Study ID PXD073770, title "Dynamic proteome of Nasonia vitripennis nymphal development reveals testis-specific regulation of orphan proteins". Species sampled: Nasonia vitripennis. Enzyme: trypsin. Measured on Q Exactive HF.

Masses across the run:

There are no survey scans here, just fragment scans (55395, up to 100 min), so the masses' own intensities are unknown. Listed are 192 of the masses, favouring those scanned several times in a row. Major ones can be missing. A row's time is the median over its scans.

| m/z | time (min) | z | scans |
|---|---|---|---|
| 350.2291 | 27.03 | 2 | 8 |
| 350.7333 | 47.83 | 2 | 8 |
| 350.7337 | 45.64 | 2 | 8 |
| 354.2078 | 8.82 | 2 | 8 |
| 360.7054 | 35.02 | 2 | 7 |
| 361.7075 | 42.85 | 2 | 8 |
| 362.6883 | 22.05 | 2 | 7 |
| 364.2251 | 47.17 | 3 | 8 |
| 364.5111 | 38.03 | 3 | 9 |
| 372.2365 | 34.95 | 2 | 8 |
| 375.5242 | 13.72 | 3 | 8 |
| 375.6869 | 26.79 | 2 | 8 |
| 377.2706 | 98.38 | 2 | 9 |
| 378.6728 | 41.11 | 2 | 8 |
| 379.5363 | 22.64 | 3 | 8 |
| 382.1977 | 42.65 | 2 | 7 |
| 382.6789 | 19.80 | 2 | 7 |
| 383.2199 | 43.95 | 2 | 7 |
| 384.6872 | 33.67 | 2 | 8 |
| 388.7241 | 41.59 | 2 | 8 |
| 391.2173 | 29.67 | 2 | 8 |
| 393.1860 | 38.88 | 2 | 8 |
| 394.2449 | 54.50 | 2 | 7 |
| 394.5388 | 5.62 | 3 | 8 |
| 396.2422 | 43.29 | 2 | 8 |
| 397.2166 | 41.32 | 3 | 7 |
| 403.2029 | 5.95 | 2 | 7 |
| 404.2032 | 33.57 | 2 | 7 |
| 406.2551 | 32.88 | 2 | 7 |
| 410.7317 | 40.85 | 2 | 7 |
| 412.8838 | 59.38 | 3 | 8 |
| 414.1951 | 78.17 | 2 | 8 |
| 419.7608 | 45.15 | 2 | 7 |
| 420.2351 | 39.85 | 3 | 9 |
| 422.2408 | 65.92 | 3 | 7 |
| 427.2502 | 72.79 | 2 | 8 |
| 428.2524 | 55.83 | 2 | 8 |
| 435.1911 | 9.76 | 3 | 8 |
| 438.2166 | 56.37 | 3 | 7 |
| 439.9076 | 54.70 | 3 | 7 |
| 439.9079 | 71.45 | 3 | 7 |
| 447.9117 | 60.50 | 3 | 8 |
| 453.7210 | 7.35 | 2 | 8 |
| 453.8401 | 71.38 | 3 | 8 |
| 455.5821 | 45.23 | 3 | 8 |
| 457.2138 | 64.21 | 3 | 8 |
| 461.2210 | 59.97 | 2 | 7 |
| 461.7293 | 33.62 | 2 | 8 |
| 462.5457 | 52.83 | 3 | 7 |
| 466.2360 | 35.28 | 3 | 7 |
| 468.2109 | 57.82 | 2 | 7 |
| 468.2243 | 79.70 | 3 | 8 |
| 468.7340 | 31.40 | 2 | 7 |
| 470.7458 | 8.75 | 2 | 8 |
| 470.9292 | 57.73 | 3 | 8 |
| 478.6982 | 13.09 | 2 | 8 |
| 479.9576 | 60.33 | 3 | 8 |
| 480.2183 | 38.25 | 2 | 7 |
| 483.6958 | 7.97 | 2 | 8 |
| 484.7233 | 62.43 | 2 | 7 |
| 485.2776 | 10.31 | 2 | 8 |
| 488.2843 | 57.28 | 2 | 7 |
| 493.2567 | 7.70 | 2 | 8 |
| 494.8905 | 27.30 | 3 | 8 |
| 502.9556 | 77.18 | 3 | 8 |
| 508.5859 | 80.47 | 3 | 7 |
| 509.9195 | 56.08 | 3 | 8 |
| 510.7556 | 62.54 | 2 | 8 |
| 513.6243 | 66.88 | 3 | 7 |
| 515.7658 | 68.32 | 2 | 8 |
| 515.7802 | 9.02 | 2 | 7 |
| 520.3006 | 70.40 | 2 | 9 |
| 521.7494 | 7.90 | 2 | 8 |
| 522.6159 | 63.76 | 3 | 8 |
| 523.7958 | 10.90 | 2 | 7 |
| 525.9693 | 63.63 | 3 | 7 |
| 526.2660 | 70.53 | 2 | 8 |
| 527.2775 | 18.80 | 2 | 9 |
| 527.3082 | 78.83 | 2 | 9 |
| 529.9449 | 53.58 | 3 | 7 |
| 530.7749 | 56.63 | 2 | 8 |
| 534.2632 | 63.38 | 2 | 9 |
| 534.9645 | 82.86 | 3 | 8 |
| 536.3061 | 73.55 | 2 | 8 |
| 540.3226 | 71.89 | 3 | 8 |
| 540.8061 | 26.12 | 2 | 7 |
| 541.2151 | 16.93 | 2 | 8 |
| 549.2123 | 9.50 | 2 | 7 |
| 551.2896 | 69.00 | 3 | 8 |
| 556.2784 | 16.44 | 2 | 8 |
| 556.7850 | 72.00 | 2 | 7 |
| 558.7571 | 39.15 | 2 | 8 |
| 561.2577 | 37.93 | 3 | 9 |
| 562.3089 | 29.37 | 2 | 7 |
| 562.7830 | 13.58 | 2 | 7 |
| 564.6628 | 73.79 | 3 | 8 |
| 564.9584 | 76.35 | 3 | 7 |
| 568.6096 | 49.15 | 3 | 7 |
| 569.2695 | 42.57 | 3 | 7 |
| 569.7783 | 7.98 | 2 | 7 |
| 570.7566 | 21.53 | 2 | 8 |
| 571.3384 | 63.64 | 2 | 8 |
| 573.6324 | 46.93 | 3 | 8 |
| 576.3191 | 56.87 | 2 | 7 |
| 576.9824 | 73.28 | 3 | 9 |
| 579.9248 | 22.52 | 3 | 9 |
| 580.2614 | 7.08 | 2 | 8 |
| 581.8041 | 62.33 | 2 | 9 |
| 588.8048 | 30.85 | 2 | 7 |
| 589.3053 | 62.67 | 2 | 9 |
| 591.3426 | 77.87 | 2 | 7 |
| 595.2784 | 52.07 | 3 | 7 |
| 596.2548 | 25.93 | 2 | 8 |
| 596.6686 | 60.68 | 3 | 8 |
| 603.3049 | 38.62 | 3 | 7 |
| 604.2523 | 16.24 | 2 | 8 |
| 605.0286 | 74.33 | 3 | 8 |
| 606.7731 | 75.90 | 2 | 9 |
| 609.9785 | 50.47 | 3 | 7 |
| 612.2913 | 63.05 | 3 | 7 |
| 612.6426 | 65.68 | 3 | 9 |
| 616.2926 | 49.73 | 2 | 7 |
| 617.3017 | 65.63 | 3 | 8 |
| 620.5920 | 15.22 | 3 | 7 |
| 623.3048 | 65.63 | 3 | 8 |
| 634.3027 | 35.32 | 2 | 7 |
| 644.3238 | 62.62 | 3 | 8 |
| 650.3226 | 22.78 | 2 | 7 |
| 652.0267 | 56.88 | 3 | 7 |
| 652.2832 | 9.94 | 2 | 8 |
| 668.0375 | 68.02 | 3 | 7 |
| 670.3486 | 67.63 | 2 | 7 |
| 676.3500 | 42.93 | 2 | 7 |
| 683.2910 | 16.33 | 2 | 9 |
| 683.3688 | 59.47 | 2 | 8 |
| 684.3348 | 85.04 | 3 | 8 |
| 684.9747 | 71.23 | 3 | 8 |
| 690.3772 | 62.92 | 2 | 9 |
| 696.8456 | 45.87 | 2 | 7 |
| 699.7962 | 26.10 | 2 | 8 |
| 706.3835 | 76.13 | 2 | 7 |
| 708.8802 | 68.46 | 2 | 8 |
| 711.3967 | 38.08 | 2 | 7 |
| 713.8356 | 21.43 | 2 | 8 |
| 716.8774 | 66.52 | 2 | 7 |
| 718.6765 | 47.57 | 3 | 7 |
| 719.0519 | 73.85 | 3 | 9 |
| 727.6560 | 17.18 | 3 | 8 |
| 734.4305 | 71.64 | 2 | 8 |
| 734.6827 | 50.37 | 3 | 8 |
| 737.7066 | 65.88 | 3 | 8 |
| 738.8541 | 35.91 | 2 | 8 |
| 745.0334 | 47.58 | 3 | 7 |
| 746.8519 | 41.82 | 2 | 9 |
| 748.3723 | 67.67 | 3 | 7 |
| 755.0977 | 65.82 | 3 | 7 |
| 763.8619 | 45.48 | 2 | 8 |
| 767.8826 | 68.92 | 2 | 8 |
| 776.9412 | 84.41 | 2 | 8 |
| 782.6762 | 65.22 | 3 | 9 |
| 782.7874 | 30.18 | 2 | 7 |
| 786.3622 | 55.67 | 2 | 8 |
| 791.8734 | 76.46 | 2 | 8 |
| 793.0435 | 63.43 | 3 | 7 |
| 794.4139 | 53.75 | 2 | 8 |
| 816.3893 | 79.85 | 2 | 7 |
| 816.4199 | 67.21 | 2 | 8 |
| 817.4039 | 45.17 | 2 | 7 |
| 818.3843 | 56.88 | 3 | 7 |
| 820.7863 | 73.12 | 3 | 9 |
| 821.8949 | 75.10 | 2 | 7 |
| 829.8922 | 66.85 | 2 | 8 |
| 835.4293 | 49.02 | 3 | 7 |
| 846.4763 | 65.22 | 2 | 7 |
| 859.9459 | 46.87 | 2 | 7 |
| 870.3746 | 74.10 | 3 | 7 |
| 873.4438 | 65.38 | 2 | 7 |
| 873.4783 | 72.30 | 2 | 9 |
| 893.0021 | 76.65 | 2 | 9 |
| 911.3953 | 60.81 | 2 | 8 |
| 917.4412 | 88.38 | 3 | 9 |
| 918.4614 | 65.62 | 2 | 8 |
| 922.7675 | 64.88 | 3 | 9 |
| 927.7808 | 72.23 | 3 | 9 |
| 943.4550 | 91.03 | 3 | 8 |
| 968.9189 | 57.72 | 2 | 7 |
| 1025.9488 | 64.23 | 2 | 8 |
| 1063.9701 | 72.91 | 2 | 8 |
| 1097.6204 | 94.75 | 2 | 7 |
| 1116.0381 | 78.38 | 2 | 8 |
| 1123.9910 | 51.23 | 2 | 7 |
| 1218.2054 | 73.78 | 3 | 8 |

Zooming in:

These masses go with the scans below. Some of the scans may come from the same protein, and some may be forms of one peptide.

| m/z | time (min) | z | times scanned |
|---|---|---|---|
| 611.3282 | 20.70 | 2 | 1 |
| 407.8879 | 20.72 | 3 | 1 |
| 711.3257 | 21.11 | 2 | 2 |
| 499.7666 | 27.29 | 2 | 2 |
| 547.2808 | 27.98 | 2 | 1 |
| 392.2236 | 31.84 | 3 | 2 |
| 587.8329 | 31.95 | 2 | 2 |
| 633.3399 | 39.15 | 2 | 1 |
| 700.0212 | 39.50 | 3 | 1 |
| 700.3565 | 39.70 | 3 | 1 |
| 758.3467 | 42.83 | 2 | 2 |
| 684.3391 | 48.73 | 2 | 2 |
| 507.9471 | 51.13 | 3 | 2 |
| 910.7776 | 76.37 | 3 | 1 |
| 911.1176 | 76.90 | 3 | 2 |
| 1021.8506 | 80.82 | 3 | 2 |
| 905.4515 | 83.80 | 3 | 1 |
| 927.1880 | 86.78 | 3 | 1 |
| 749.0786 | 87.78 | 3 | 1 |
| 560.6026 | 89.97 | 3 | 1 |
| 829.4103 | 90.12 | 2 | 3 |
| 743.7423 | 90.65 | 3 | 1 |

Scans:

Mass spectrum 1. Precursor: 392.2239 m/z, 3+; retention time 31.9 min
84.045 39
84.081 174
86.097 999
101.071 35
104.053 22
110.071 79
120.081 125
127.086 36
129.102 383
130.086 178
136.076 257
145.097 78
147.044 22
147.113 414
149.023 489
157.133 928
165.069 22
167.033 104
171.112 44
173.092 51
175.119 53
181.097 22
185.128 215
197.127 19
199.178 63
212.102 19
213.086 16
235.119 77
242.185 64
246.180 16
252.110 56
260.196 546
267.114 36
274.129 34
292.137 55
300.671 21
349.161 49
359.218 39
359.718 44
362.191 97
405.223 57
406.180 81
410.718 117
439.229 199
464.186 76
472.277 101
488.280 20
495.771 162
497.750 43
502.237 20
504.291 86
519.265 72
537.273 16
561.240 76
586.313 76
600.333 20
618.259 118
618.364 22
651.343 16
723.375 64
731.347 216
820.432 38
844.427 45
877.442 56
Candidate peptides:
#1 ALIGPHNPDLK, 99%
Source protein: Presequence protease, mitochondrial (A0A7M7PZH9)
Fragment matches: imm K-NH3 84.081, imm L/I 86.097, imm H 110.071, y1-H2O 129.102, y1-NH3 130.086, y1 147.113, a2 157.133, int(IG) 171.112, b2 185.128, int(NP) 212.102, int(PD) 213.086, int(PH) 235.119, y2-H2O 242.185, int(HN) 252.110, y2 260.196, int(PHN) 349.161, y6²⁺ 362.191, int(IGPH) 405.223, int(GPHN) 406.180, y7²⁺ 410.718, y8²⁺ 439.229, int(HNPD) 464.186, y4 472.277, y9²⁺ 495.771, int(PHNPD) 561.240, y5 586.313, y6 723.375, y7 820.432, y8 877.442

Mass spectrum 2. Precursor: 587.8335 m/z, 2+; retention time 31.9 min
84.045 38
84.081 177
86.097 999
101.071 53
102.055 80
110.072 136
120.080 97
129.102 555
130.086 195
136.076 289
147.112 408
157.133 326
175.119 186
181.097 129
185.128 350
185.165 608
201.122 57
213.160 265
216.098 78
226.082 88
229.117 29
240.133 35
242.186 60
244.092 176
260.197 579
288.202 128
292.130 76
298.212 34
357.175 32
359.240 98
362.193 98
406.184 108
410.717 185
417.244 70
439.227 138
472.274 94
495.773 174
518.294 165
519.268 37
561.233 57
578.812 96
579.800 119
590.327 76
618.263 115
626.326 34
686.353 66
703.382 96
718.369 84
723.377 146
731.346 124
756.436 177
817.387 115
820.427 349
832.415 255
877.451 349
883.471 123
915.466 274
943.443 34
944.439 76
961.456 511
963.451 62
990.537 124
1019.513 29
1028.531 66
Same neutral mass as scan 1, at another charge and at about the same time. Shared peaks include scan 1's y4, y6, y6²⁺, y7, y7²⁺, y8, y8²⁺ and y9²⁺.
Candidate peptides:
#1 ALIGPHNPDLK, 99%
Source protein: Presequence protease, mitochondrial (A0A7M7PZH9)
Fragment matches: imm K-NH3 84.081, imm L/I 86.097, imm H 110.072, y1-H2O 129.102, y1-NH3 130.086, y1 147.112, a2 157.133, b2 185.128, int(DL-CO) 201.122, int(DL) 229.117, y2-H2O 242.186, y2 260.197, b3 298.212, y6²⁺ 362.193, int(GPHN) 406.184, y7²⁺ 410.717, y8²⁺ 439.227, y4 472.274, y9²⁺ 495.773, b7-NH3 686.353, b7 703.382, y6 723.377, y7 820.427, y8 877.451, b9 915.466, y9 990.537
Likely co-fragmented peptide: LVENEATEIR/2 at m/z 587.31, with y1 175.119, b2 213.160, y2 288.202, y3 417.244, y4 518.294, y6 718.369, y7 832.415, y8 961.456

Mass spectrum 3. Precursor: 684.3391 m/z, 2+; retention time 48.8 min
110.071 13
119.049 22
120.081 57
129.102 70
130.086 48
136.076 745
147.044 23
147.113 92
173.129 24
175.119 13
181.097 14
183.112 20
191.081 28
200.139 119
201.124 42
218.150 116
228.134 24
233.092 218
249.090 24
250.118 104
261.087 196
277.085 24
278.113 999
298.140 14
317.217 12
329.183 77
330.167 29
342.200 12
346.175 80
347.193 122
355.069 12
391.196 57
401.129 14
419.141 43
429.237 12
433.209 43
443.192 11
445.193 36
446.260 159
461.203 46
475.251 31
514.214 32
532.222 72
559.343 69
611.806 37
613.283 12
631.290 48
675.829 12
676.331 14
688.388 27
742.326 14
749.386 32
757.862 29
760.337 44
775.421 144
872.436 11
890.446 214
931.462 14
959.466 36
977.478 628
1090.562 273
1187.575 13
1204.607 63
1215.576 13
Candidate peptides:
#1 YNISDSEIVEAK, 99%
Source protein: Presequence protease, mitochondrial (A0A7M7PZH9)
Fragment matches: y1-H2O 129.102, y1-NH3 130.086, imm Y 136.076, y1 147.113, y2-H2O 200.139, y2-NH3 201.124, y2 218.150, int(NI) 228.134, a2 250.118, b2-NH3 261.087, b2 278.113, y3-H2O 329.183, y3-NH3 330.167, int(EIV) 342.200, y3 347.193, b3 391.196, int(SDSE) 419.141, y4-NH3 429.237, int(DSEI) 445.193, y4 446.260, b4-NH3 461.203, y5 559.343, p-NH3²⁺ 675.829, p-NH3²⁺ isotope 676.331, y6 688.388, y7 775.421, y8-H2O 872.436, y8 890.446, y9-H2O 959.466, y9 977.478, y10 1090.562, y11-NH3 1187.575, y11 1204.607

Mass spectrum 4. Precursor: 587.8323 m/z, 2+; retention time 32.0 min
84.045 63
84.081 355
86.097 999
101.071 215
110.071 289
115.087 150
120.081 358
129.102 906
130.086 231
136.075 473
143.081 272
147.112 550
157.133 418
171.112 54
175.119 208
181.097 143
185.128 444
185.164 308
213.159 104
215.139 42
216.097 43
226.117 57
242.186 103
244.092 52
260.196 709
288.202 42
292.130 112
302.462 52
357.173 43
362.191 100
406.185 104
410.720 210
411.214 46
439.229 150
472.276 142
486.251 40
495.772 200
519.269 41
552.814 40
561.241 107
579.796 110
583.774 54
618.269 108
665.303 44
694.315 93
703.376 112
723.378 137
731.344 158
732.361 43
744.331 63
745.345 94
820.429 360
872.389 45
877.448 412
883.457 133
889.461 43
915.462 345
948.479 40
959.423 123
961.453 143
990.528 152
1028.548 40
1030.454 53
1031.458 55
The same neutral mass as scan 1, in a different charge state and at about the same time. Recurring here: that scan's y4, y6, y6²⁺, y7, y7²⁺, y8, y8²⁺ and y9²⁺.
Candidate peptides:
#1 ALIGPHNPDLK, 99%
Source protein: Presequence protease, mitochondrial (A0A7M7PZH9)
Fragment matches: imm K-NH3 84.081, imm L/I 86.097, imm H 110.071, y1-H2O 129.102, y1-NH3 130.086, y1 147.112, a2 157.133, int(IG) 171.112, b2 185.128, y2-H2O 242.186, y2 260.196, y6²⁺ 362.191, int(GPHN) 406.185, y7²⁺ 410.720, y8²⁺ 439.229, y4 472.276, y9²⁺ 495.772, int(PHNPD) 561.241, b7 703.376, y6 723.378, y7 820.429, y8 877.448, b9 915.462, y9 990.528, b10 1028.548

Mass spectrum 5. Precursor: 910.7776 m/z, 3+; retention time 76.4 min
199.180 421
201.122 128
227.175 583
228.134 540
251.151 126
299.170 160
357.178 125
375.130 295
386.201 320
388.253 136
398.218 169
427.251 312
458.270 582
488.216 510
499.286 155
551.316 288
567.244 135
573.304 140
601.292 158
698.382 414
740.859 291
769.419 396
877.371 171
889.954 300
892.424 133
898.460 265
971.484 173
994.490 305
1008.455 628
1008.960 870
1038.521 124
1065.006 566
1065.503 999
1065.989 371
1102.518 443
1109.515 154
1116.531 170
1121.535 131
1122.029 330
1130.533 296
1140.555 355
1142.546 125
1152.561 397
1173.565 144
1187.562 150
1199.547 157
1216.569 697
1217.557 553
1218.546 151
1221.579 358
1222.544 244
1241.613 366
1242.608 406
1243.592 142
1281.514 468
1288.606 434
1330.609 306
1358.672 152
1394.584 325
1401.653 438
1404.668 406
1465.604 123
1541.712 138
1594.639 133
Candidate peptides:
#1 SAINLTNESKDDIINGM[Oxidation]EAFYGAIK, 99%
Source protein: Presequence protease, mitochondrial (A0A7M7PZH9)
Fragment matches: int(AIN) 299.170, b4 386.201, y4 388.253, b5 499.286, y5 551.316, y6 698.382, y7 769.419, y16-NH3²⁺ 892.424, y8 898.460, b19-NH3²⁺ 1008.455, b19-NH3²⁺ isotope 1008.960, y10-CH4SO 1038.521, y19²⁺ 1065.989, y10 1102.518, y20²⁺ 1116.531, y11-CH4SO 1152.561, b11 1173.565, y11-NH3 1199.547, y11 1216.569, y22-NH3²⁺ 1221.579, b12 1288.606
Likely co-fragmented peptide: IGGEMILGGSDSAHYTGDFTYVPVSR/3 at m/z 910.43, with b3 228.134, y4 458.270, b5 488.216, y10 1140.555, y11 1241.613, y12 1404.668

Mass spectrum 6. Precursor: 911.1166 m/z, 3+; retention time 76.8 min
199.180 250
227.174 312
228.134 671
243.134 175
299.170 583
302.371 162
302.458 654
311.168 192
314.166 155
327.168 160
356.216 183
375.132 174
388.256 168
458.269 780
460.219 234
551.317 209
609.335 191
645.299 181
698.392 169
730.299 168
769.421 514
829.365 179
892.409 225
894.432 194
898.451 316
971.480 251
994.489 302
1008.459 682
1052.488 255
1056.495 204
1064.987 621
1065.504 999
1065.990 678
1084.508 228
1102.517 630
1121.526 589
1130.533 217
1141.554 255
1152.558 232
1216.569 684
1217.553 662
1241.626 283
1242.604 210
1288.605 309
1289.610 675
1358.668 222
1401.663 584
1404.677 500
Candidate peptides:
#1 SAINLTNESKDDIINGM[Oxidation]EAFYGAIK via the M+1 peak, 90%
Source protein: Presequence protease, mitochondrial (A0A7M7PZH9)
Fragment matches: int(AIN) 299.170, y4 388.256, y5 551.317, y6 698.392, y7 769.421, y8 898.451, b19-NH3²⁺ 1008.459, y19²⁺ 1065.990, y10-H2O 1084.508, y10 1102.517, y11-CH4SO 1152.558, y11 1216.569, b12 1288.605, b12 isotope 1289.610, b13 1401.663

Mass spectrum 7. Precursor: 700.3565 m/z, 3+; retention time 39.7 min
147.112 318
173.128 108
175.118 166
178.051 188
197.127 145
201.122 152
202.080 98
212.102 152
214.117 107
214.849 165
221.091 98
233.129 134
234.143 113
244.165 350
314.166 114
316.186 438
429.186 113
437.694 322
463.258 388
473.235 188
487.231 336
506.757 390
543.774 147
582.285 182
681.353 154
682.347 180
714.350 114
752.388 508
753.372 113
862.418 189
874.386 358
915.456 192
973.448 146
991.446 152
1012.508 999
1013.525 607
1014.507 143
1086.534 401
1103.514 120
Candidate peptides:
#1 SNNNAVHHVLPYAVNYASK via the M+1 peak, 99%
Source protein: Presequence protease, mitochondrial (A0A7M7PZH9)
Fragment matches: y1 147.112, b2 202.080, int(VN) 214.117, y2 234.143, b8-NH3²⁺ 429.186, b8²⁺ 437.694, b9²⁺ 487.231, y9²⁺ 506.757, b10²⁺ 543.774, y5 582.285, y6 681.353, y7 752.388, b8 874.386, y8 915.456, b9 973.448, y9 1012.508, b10 1086.534

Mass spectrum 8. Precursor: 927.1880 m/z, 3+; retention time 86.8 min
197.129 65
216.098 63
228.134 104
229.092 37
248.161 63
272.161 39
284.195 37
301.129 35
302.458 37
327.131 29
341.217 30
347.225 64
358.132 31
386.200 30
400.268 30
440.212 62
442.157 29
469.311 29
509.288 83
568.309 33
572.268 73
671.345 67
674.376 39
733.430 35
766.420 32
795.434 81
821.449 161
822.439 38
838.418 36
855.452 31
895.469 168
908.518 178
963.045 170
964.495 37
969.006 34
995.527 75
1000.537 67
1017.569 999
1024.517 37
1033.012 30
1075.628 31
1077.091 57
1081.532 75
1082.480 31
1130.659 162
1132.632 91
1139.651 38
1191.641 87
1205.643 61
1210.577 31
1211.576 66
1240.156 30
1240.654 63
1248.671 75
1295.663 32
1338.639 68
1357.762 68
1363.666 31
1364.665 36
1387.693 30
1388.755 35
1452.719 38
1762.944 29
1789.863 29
Candidate peptides:
#1 GIINTQDLPDNLKNLLPVFNNVVTK, 90%
Source protein: Presequence protease, mitochondrial (A0A7M7PZH9)
Fragment matches: int(PV) 197.129, int(NT) 216.098, int(IN) 228.134, int(NN) 229.092, y2 248.161, y5-NH3²⁺ 272.161, b3 284.195, int(PDN) 327.131, int(IIN) 341.217, y3 347.225, int(LPDN) 440.212, int(LKNL) 469.311, y9²⁺ 509.288, int(PDNLK) 568.309, int(PVFNNV) 671.345, y6 674.376, y7 821.449, b8-NH3 838.418, b8 855.452, y17²⁺ 963.045, y9-NH3 1000.537, y9 1017.569, y19²⁺ 1077.091, y10 1130.659, y20-NH3²⁺ 1132.632, y21²⁺ 1191.641, y22-NH3²⁺ 1240.156, y22-NH3²⁺ isotope 1240.654, y22²⁺ 1248.671, y12 1357.762, b16 1762.944

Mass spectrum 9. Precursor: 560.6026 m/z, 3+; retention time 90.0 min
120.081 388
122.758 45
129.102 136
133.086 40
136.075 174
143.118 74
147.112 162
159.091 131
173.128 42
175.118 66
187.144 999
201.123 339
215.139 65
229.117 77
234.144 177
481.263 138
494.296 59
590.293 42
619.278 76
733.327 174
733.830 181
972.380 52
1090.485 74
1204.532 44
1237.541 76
Candidate peptides:
#1 TLDIFDGTWDFLSK with a sodium ion in place of a proton (+21.982 Da) (unlocalised), 40%
Source protein: Presequence protease, mitochondrial (A0A7M7PZH9), if the peptide is right
Fragment matches: imm F 120.081, y1-H2O 129.102, y1 147.112, imm W 159.091, int(LS-CO) 173.128, a2 187.144, int(LS) 201.123, b2 215.139, int(LD) 229.117, y2 234.144, y4 494.296, y10²⁺ 619.278, y12²⁺ 733.327, y12²⁺ isotope 733.830, y9 1090.485, y10 1237.541

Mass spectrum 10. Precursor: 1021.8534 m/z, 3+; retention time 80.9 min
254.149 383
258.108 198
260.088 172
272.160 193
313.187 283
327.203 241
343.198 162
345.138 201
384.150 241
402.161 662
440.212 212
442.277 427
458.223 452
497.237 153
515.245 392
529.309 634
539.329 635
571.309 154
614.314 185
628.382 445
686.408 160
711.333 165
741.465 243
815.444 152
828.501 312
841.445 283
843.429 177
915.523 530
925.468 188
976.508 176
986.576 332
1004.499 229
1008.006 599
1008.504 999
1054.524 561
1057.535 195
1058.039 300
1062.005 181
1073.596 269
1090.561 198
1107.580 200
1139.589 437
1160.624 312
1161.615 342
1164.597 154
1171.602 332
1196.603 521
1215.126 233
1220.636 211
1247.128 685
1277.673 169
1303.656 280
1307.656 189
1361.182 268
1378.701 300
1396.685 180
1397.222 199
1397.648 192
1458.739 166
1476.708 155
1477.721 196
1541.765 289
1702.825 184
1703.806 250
Candidate peptides:
#1 ISAADLTNGITSAGHLYAM[Oxidation]SSASSLVSPVAR, 99%
Source protein: Presequence protease, mitochondrial (A0A7M7PZH9)
Fragment matches: b3-H2O 254.149, int(AAD) 258.108, b3 272.160, b4 343.198, b5-H2O 440.212, y4 442.277, b5 458.223, y5 529.309, b6 571.309, y6 628.382, y7 741.465, y8 828.501, b9 843.429, y9 915.523, y10 986.576, y21²⁺ 1054.524, b11 1057.535, y11 1073.596, y23-CH4SO²⁺ 1107.580, y23²⁺ 1139.589, y12 1160.624, y24-CH4SO²⁺ 1164.597, y24²⁺ 1196.603, y25-CH4SO²⁺ 1215.126, y25²⁺ 1247.128, y26²⁺ 1303.656, y13 1307.656, y27²⁺ 1361.182, y14 1378.701, y28²⁺ 1396.685, y15 1541.765

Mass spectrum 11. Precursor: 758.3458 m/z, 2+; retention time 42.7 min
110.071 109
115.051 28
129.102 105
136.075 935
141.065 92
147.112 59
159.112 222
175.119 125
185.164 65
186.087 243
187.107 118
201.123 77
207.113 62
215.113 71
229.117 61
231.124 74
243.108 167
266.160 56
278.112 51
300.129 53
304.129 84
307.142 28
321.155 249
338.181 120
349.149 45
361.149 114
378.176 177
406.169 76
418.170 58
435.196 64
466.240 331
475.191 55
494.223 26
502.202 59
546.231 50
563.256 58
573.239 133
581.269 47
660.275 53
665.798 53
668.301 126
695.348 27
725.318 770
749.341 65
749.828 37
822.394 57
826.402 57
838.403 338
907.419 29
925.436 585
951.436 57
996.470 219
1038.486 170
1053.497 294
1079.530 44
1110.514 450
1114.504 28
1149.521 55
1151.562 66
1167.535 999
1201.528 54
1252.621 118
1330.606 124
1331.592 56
Candidate peptides:
#1 GGAYGGGASLGSDGSFR, 99%
Source protein: Presequence protease, mitochondrial (A0A7M7PZH9)
Fragment matches: b2 115.051, imm Y 136.075, y1 175.119, b3 186.087, int(SL) 201.123, int(GGGA) 243.108, int(YGG) 278.112, a4 321.155, b4 349.149, a5 378.176, b5 406.169, y4 466.240, b7-H2O 502.202, y5-H2O 563.256, b8-H2O 573.239, y5 581.269, b9-H2O 660.275, y14²⁺ 665.798, y6 668.301, y7 725.318, p-H2O²⁺ 749.341, p-NH3²⁺ 749.828, y8 838.403, y9-H2O 907.419, y9 925.436, y10 996.470, y11 1053.497, y12 1110.514, y13-H2O 1149.521, y13 1167.535, y14 1330.606

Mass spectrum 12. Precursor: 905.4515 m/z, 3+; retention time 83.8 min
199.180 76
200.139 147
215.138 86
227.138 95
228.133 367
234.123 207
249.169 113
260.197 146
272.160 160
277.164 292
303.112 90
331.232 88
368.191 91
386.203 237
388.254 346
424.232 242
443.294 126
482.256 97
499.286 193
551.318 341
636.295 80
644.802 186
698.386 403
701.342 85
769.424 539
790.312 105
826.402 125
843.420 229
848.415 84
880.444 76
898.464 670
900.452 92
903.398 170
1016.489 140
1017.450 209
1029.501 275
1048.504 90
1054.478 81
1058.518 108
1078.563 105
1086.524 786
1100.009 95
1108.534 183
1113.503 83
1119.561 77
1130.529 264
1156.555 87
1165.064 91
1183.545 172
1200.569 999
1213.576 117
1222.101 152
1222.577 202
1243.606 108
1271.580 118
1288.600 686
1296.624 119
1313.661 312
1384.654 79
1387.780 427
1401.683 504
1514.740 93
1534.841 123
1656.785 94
Against scan 5, this peptide measures about 15.98 Da lighter. The peaks in common include scan 5's b4, b5, b12, y4, y5, y6, y7 and y8. Moved by the same mass, divided by the ion's charge: that scan's y10 to 1086.524, y11 to 1200.569, y20²⁺ to 1108.534.
Candidate peptides:
#1 SAINLTNESKDDIINGMEAFYGAIK, 99%
Source protein: Presequence protease, mitochondrial (A0A7M7PZH9)
Fragment matches: int(IN-CO) 200.139, int(LT) 215.138, int(IN) 228.133, y2 260.197, b3 272.160, int(NGM) 303.112, y3 331.232, b4-H2O 368.191, b4 386.203, y4 388.254, b5-NH3 482.256, b5 499.286, y5 551.318, b12-NH3²⁺ 636.295, b12²⁺ 644.802, y6 698.386, b13²⁺ 701.342, y7 769.424, b8-NH3 826.402, b8 843.420, y8-H2O 880.444, y8 898.464, y9 1029.501, y10 1086.524, y20-NH3²⁺ 1100.009, y20²⁺ 1108.534, b11-NH3 1156.555, y21²⁺ 1165.064, y11-NH3 1183.545, y11 1200.569, y22-NH3²⁺ 1213.576, y22²⁺ 1222.101, b12-NH3 1271.580, b12 1288.600, y12-NH3 1296.624, y12 1313.661, b13-NH3 1384.654, b13 1401.683, y15 1656.785

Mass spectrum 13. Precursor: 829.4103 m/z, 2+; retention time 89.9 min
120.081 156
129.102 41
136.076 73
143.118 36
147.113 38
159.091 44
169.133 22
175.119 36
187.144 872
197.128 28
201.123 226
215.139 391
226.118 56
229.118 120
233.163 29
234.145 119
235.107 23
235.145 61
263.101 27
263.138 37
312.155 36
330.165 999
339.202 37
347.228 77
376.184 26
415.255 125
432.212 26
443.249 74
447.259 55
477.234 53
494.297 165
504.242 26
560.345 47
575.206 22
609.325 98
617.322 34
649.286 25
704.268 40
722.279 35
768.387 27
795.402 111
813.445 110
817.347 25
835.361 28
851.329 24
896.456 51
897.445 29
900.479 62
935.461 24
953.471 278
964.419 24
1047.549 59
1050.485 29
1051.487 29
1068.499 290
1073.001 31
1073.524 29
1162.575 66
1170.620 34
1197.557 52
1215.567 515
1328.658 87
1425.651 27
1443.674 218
Candidate peptides:
#1 TLDIFDGTWDFLSK, 99%
Source protein: Presequence protease, mitochondrial (A0A7M7PZH9)
Fragment matches: imm F 120.081, y1-H2O 129.102, y1 147.113, imm W 159.091, a2 187.144, b2-H2O 197.128, int(LS) 201.123, b2 215.139, int(LD) 229.118, y2 234.145, int(FD-CO) 235.107, int(FD) 263.101, b3-H2O 312.155, b3 330.165, y3 347.228, int(DIF) 376.184, a4 415.255, b4 443.249, y8²⁺ 477.234, y4 494.297, y5 609.325, y6 795.402, y7 896.456, y8-H2O 935.461, y8 953.471, y9-H2O 1050.485, y9-H2O isotope 1051.487, y9 1068.499, y10-H2O 1197.557, y10 1215.567, y11 1328.658, y12 1443.674

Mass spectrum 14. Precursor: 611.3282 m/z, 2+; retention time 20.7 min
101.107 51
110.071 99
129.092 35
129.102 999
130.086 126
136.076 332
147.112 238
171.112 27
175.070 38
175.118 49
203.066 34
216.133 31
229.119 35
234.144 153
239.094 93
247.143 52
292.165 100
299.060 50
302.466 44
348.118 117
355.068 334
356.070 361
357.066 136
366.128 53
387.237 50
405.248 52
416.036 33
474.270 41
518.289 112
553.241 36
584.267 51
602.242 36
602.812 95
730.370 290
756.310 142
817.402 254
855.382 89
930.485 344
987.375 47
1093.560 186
Candidate peptides:
#1 KYLSPDASNVK, 99%
Source protein: Presequence protease, mitochondrial (A0A7M7PZH9)
Fragment matches: a1 101.107, y1-H2O 129.102, y1-NH3 130.086, imm Y 136.076, y1 147.112, b2 292.165, b3-H2O 387.237, b3 405.248, b4-H2O 474.270, y5 518.289, int(PDASNV) 584.267, p-NH3²⁺ 602.812, y7 730.370, y8 817.402, y9 930.485

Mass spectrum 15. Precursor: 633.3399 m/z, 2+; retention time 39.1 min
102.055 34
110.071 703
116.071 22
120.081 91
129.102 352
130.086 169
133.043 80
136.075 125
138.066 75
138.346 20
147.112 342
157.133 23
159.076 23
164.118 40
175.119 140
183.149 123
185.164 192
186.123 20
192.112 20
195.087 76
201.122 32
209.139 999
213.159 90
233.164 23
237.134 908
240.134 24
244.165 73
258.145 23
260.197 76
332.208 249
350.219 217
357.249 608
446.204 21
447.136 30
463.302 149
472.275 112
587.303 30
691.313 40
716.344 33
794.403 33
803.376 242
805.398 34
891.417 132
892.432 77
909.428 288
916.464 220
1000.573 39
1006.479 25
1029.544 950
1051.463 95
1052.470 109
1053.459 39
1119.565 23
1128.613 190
Candidate peptides:
#1 HVLISEDDPIK, 99%
Source protein: Presequence protease, mitochondrial (A0A7M7PZH9)
Fragment matches: imm E 102.055, imm H 110.071, y1-H2O 129.102, y1-NH3 130.086, y1 147.112, int(VL-CO) 185.164, int(IS) 201.122, a2 209.139, int(VL) 213.159, b2 237.134, y2 260.197, b3-H2O 332.208, b3 350.219, y3 357.249, int(SEDD) 447.136, b4 463.302, y4 472.275, y5 587.303, y6 716.344, b7 794.403, y7 803.376, b8-H2O 891.417, b8 909.428, y8 916.464, b9 1006.479, y9 1029.544, b10 1119.565, y10 1128.613

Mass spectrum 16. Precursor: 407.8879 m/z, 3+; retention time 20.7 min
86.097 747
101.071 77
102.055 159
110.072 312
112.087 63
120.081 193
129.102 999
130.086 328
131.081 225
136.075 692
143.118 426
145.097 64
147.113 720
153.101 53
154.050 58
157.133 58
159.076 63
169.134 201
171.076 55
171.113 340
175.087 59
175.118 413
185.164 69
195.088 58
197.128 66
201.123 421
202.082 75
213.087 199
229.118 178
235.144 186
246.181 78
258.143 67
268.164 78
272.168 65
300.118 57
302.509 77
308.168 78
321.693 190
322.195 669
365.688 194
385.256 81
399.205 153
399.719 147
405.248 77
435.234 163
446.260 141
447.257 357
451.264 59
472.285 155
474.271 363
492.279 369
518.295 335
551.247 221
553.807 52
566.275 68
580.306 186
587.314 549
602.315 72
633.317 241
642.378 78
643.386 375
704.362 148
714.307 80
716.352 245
Same neutral mass as scan 14, at another charge and at about the same time. Recurring here: that scan's b3, y1 and y5.
Candidate peptides:
#1 KYLSPDASNVK, 99%
Source protein: Presequence protease, mitochondrial (A0A7M7PZH9)
Fragment matches: imm L/I 86.097, y1-H2O 129.102, y1-NH3 130.086, imm Y 136.075, y1 147.113, y2 246.181, int(SPD) 300.118, y7²⁺ 365.688, b3 405.248, y4 447.257, b4-H2O 474.271, b4 492.279, y5 518.295, y6 633.317, b6 704.362

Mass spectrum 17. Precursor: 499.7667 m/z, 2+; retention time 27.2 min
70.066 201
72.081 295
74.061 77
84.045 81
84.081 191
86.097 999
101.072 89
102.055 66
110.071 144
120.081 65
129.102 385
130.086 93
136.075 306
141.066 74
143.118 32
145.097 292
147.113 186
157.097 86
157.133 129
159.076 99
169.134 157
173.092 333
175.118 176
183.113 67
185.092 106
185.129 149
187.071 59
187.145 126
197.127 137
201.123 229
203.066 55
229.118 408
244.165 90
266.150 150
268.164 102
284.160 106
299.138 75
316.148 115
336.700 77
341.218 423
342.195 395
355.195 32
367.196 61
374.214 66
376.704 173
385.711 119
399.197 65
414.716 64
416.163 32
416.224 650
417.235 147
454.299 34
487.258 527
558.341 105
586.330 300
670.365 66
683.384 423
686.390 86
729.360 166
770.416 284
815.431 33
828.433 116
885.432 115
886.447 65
Candidate peptides:
#1 IDSPVAPGSR, 99%
Source protein: Presequence protease, mitochondrial (A0A7M7PZH9)
Fragment matches: imm P 70.066, imm V 72.081, imm L/I 86.097, int(SP-CO) 157.097, int(PV-CO) 169.134, y1 175.118, int(SP) 185.092, int(PV) 197.127, a2 201.123, int(DS) 203.066, b2 229.118, int(SPV-H2O) 266.150, int(PVA) 268.164, int(SPV) 284.160, b3 316.148, y7²⁺ 342.195, int(SPVA) 355.195, y8-H2O²⁺ 376.704, y8²⁺ 385.711, y4-NH3 399.197, y4 416.224, y5 487.258, y6 586.330, y7 683.384, y8 770.416
Likely co-fragmented peptide: TAVC[Carbamidomethyl]DIPPK/2 at m/z 500.76, with y1 147.113, b2 173.092, y2 244.165, y3 341.218, y4 454.299, y6 729.360, y7 828.433

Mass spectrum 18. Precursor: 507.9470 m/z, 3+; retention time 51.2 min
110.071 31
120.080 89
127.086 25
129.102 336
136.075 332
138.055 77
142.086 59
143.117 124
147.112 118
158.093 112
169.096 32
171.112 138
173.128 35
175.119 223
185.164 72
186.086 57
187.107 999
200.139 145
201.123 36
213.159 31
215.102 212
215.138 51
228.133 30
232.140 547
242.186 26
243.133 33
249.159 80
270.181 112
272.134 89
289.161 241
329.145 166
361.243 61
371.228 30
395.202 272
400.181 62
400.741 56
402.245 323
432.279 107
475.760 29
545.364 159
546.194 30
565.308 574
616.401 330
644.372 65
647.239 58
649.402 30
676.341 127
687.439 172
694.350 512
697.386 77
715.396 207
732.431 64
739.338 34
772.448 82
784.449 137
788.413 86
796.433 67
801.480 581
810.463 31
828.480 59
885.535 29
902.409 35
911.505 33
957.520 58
Candidate peptides:
#1 LKESLSGLEYINR, 98%
Source protein: Presequence protease, mitochondrial (A0A7M7PZH9)
Fragment matches: imm Y 136.075, y1-NH3 158.093, y1 175.119, b2 242.186, y2-NH3 272.134, y2 289.161, b3 371.228, y3 402.245, y4 565.308, y5-H2O 676.341, y5 694.350, b7-H2O 697.386, b7 715.396, b8-H2O 810.463, b8 828.480, b9 957.520

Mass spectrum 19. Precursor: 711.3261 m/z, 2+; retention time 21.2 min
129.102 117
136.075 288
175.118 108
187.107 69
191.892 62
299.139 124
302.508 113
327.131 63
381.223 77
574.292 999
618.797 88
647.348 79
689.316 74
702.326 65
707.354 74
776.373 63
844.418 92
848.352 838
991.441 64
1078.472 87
Candidate peptides:
#1 YYSYRDPNSTR, 90%
Source protein: Presequence protease, mitochondrial (A0A7M7PZH9)
Fragment matches: imm Y 136.075, y1 175.118, a2 299.139, b2 327.131, y5 574.292, y6 689.316, p-H2O²⁺ 702.326, b6 848.352, y8-NH3 991.441, y9-NH3 1078.472

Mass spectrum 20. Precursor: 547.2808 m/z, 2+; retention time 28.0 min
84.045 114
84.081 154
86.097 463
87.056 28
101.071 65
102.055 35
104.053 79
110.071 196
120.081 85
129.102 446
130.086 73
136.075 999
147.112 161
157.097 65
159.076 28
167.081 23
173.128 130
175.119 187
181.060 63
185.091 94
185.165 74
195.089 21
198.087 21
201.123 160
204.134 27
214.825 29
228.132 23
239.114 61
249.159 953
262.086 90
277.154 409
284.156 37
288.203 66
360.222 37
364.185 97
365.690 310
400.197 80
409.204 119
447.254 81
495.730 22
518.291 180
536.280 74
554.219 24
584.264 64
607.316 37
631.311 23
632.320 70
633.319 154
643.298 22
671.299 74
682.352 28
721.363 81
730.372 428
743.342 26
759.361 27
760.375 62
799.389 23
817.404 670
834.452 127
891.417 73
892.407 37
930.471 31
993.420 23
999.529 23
Against scan 14, this peptide measures about 128.09 Da lighter. Shared peaks include that scan's y1, y5, y7 and y8. Shifted by that mass: scan 14's b3 to 277.154 (b2 here).
Candidate peptides:
#1 YLSPDASNVK, 99%
Source protein: Presequence protease, mitochondrial (A0A7M7PZH9)
Fragment matches: imm K-NH3 84.081, imm L/I 86.097, imm N 87.056, y1-H2O 129.102, y1-NH3 130.086, imm Y 136.075, y1 147.112, int(SP-CO) 157.097, int(AS) 159.076, int(SP-H2O) 167.081, int(LS-CO) 173.128, int(SP) 185.091, int(LS) 201.123, a2 249.159, b2 277.154, y3 360.222, b3 364.185, y7²⁺ 365.690, y8-H2O²⁺ 400.197, y8²⁺ 409.204, y4 447.254, y5 518.291, int(PDASNV) 584.264, y6 633.319, y7 730.372, y8-H2O 799.389, y8 817.404

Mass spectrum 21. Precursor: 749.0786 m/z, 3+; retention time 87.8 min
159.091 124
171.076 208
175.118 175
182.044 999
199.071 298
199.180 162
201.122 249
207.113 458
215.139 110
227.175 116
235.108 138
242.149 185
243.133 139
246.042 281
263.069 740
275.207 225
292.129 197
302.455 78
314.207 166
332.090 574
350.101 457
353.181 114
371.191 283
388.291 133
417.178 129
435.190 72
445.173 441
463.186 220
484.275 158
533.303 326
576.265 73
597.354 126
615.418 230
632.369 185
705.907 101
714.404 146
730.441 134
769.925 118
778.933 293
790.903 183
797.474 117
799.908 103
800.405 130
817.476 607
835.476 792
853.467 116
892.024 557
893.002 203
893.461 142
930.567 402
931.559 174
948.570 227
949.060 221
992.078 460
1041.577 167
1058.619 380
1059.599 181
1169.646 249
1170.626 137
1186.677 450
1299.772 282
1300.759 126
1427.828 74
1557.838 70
Candidate peptides:
#1 DM[Oxidation]SLILEQIQQISDQVLKK, 99%
Source protein: Presequence protease, mitochondrial (A0A7M7PZH9)
Fragment matches: b2-CH4SO 199.071, int(LI-CO) 199.180, int(SL) 201.122, int(LE-CO) 215.139, int(LI) 227.175, int(QI) 242.149, int(LE) 243.133, b2 263.069, y2 275.207, int(SLI) 314.207, b3-H2O 332.090, b3 350.101, int(LEQ-H2O) 353.181, int(LEQ) 371.191, y3 388.291, a4 435.190, b4-H2O 445.173, b4 463.186, int(ILEQ) 484.275, b5 576.265, y5 615.418, y12-NH3²⁺ 705.907, y6 730.441, y13-H2O²⁺ 769.925, y13²⁺ 778.933, y7 817.476, y14²⁺ 835.476, y15²⁺ 892.024, y8 930.567, y16²⁺ 948.570, y17²⁺ 992.078, y9 1058.619, y10-NH3 1169.646, y10 1186.677, y11 1299.772, y12 1427.828

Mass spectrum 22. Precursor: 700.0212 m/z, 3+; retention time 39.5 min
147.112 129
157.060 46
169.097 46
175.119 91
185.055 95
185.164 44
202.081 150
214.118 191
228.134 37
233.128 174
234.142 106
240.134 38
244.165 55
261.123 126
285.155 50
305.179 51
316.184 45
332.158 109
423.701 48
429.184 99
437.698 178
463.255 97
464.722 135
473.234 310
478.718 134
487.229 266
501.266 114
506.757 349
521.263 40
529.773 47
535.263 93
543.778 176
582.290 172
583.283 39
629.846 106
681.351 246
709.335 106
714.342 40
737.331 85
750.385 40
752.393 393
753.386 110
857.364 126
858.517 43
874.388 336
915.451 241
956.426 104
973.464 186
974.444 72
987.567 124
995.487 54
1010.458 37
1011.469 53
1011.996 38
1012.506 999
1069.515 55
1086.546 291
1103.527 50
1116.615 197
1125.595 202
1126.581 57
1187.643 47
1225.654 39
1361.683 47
Candidate peptides:
#1 SNNNAVHHVLPYAVNYASK, 99%
Source protein: Presequence protease, mitochondrial (A0A7M7PZH9)
Fragment matches: y1 147.112, b2-NH3 185.055, b2 202.081, int(VN) 214.118, int(PY-CO) 233.128, y2 234.142, int(PY) 261.123, int(NAV) 285.155, y3 305.179, int(PYA) 332.158, b8-NH3²⁺ 429.184, b8²⁺ 437.698, b9-NH3²⁺ 478.718, b9²⁺ 487.229, y9²⁺ 506.757, b10-NH3²⁺ 535.263, b10²⁺ 543.778, y5 582.290, y6 681.351, a7 709.335, b7 737.331, b14-NH3²⁺ 750.385, y7 752.393, b8-NH3 857.364, b8 874.388, y8 915.451, b9-NH3 956.426, b9 973.464, y9-NH3 995.487, y9 1012.506, b10-NH3 1069.515, b10 1086.546, y10 1125.595

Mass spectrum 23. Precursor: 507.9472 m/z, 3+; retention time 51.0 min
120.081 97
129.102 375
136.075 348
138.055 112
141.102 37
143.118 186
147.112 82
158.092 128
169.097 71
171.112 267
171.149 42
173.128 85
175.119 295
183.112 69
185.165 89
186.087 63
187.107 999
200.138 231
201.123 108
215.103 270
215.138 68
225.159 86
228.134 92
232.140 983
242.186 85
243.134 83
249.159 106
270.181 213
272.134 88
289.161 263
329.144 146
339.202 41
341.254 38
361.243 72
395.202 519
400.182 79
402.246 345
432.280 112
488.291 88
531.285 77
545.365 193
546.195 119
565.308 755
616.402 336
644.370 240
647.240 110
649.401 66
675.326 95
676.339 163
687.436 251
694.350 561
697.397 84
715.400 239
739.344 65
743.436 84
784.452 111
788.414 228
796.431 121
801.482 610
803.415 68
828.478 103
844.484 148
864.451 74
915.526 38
The same precursor as scan 18 and at about the same time. Shared peaks include that scan's b2, b7, b8, y1, y2, y3, y4 and y5.
Candidate peptides:
#1 LKESLSGLEYINR, 98%
Source protein: Presequence protease, mitochondrial (A0A7M7PZH9)
Fragment matches: imm Y 136.075, y1-NH3 158.092, y1 175.119, b2-NH3 225.159, b2 242.186, y2-NH3 272.134, y2 289.161, y3 402.246, y4 565.308, y5-H2O 676.339, y5 694.350, b7 715.400, b8 828.478, y7 864.451

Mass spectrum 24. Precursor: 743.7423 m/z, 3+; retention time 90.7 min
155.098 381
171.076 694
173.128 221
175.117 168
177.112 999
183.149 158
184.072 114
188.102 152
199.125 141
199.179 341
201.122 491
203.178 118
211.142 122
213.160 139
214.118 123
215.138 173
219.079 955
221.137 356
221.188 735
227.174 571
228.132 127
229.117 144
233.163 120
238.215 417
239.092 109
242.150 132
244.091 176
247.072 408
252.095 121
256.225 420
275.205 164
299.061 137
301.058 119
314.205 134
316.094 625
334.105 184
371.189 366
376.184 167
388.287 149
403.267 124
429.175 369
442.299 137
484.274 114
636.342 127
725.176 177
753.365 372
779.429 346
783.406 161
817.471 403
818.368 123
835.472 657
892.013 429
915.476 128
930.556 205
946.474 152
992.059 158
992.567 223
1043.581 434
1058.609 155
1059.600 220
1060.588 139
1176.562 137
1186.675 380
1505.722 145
Against scan 21, the neutral mass is about 16.01 Da lighter. The peaks in common include scan 21's y3, y7, y8, y9, y10, y14²⁺, y15²⁺ and y17²⁺.
Candidate peptides:
#1 DMSLILEQIQQISDQVLKK, 99%
Source protein: Presequence protease, mitochondrial (A0A7M7PZH9)
Fragment matches: a2 219.079, b2 247.072, y2 275.205, int(SLI) 314.205, b3-H2O 316.094, b3 334.105, int(LEQ) 371.189, y3 388.287, b4-H2O 429.175, int(ILEQ) 484.274, y7 817.471, y14²⁺ 835.472, y15²⁺ 892.013, y8 930.556, y17²⁺ 992.059, y17²⁺ isotope 992.567, y9 1058.609, y10 1186.675

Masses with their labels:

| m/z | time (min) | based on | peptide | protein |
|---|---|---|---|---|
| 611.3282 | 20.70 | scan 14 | KYLSPDASNVK | Presequence protease, mitochondrial (A0A7M7PZH9) |
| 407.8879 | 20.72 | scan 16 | KYLSPDASNVK | Presequence protease, mitochondrial (A0A7M7PZH9) |
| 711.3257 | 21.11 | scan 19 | YYSYRDPNSTR | Presequence protease, mitochondrial (A0A7M7PZH9) |
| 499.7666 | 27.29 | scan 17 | IDSPVAPGSR | Presequence protease, mitochondrial (A0A7M7PZH9) |
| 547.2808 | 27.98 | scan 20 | YLSPDASNVK | Presequence protease, mitochondrial (A0A7M7PZH9) |
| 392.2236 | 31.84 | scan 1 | ALIGPHNPDLK | Presequence protease, mitochondrial (A0A7M7PZH9) |
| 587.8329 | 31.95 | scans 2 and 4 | ALIGPHNPDLK | Presequence protease, mitochondrial (A0A7M7PZH9) |
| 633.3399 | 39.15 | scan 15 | HVLISEDDPIK | Presequence protease, mitochondrial (A0A7M7PZH9) |
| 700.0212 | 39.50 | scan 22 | SNNNAVHHVLPYAVNYASK | Presequence protease, mitochondrial (A0A7M7PZH9) |
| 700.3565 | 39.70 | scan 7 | SNNNAVHHVLPYAVNYASK via the M+1 peak | Presequence protease, mitochondrial (A0A7M7PZH9) |
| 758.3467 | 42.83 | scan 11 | GGAYGGGASLGSDGSFR | Presequence protease, mitochondrial (A0A7M7PZH9) |
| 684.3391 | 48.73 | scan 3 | YNISDSEIVEAK | Presequence protease, mitochondrial (A0A7M7PZH9) |
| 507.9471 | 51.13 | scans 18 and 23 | LKESLSGLEYINR | Presequence protease, mitochondrial (A0A7M7PZH9) |
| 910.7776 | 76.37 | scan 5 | SAINLTNESKDDIINGM[Oxidation]EAFYGAIK | Presequence protease, mitochondrial (A0A7M7PZH9) |
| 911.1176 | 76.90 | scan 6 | SAINLTNESKDDIINGM[Oxidation]EAFYGAIK via the M+1 peak | Presequence protease, mitochondrial (A0A7M7PZH9) |
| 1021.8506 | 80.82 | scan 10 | ISAADLTNGITSAGHLYAM[Oxidation]SSASSLVSPVAR | Presequence protease, mitochondrial (A0A7M7PZH9) |
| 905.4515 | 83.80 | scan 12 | SAINLTNESKDDIINGMEAFYGAIK | Presequence protease, mitochondrial (A0A7M7PZH9) |
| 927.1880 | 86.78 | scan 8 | GIINTQDLPDNLKNLLPVFNNVVTK | Presequence protease, mitochondrial (A0A7M7PZH9) |
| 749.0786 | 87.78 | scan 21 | DM[Oxidation]SLILEQIQQISDQVLKK | Presequence protease, mitochondrial (A0A7M7PZH9) |
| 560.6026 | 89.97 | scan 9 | TLDIFDGTWDFLSK plus a sodium ion in place of a proton (+21.982 Da), site not determined (only a guess) | Presequence protease, mitochondrial (A0A7M7PZH9), if the peptide is right |
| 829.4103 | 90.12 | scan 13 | TLDIFDGTWDFLSK | Presequence protease, mitochondrial (A0A7M7PZH9) |
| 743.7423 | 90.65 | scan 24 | DMSLILEQIQQISDQVLKK | Presequence protease, mitochondrial (A0A7M7PZH9) |

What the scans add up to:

- Scans 1, 2, 3, 4, 5, 6, 7, 8, 10, 11, 12, 13, 14, 15, 16, 17, 18, 19, 20, 21, 22, 23 and 24: 15 peptides of Presequence protease, mitochondrial (A0A7M7PZH9). These scans cover residues 610-634, 715-758, 767-785, 790-814, 821-850, 885-938, 945-954, 989-999 and 1003-1013 of its 1035 residues. Scan 9 may belong here too.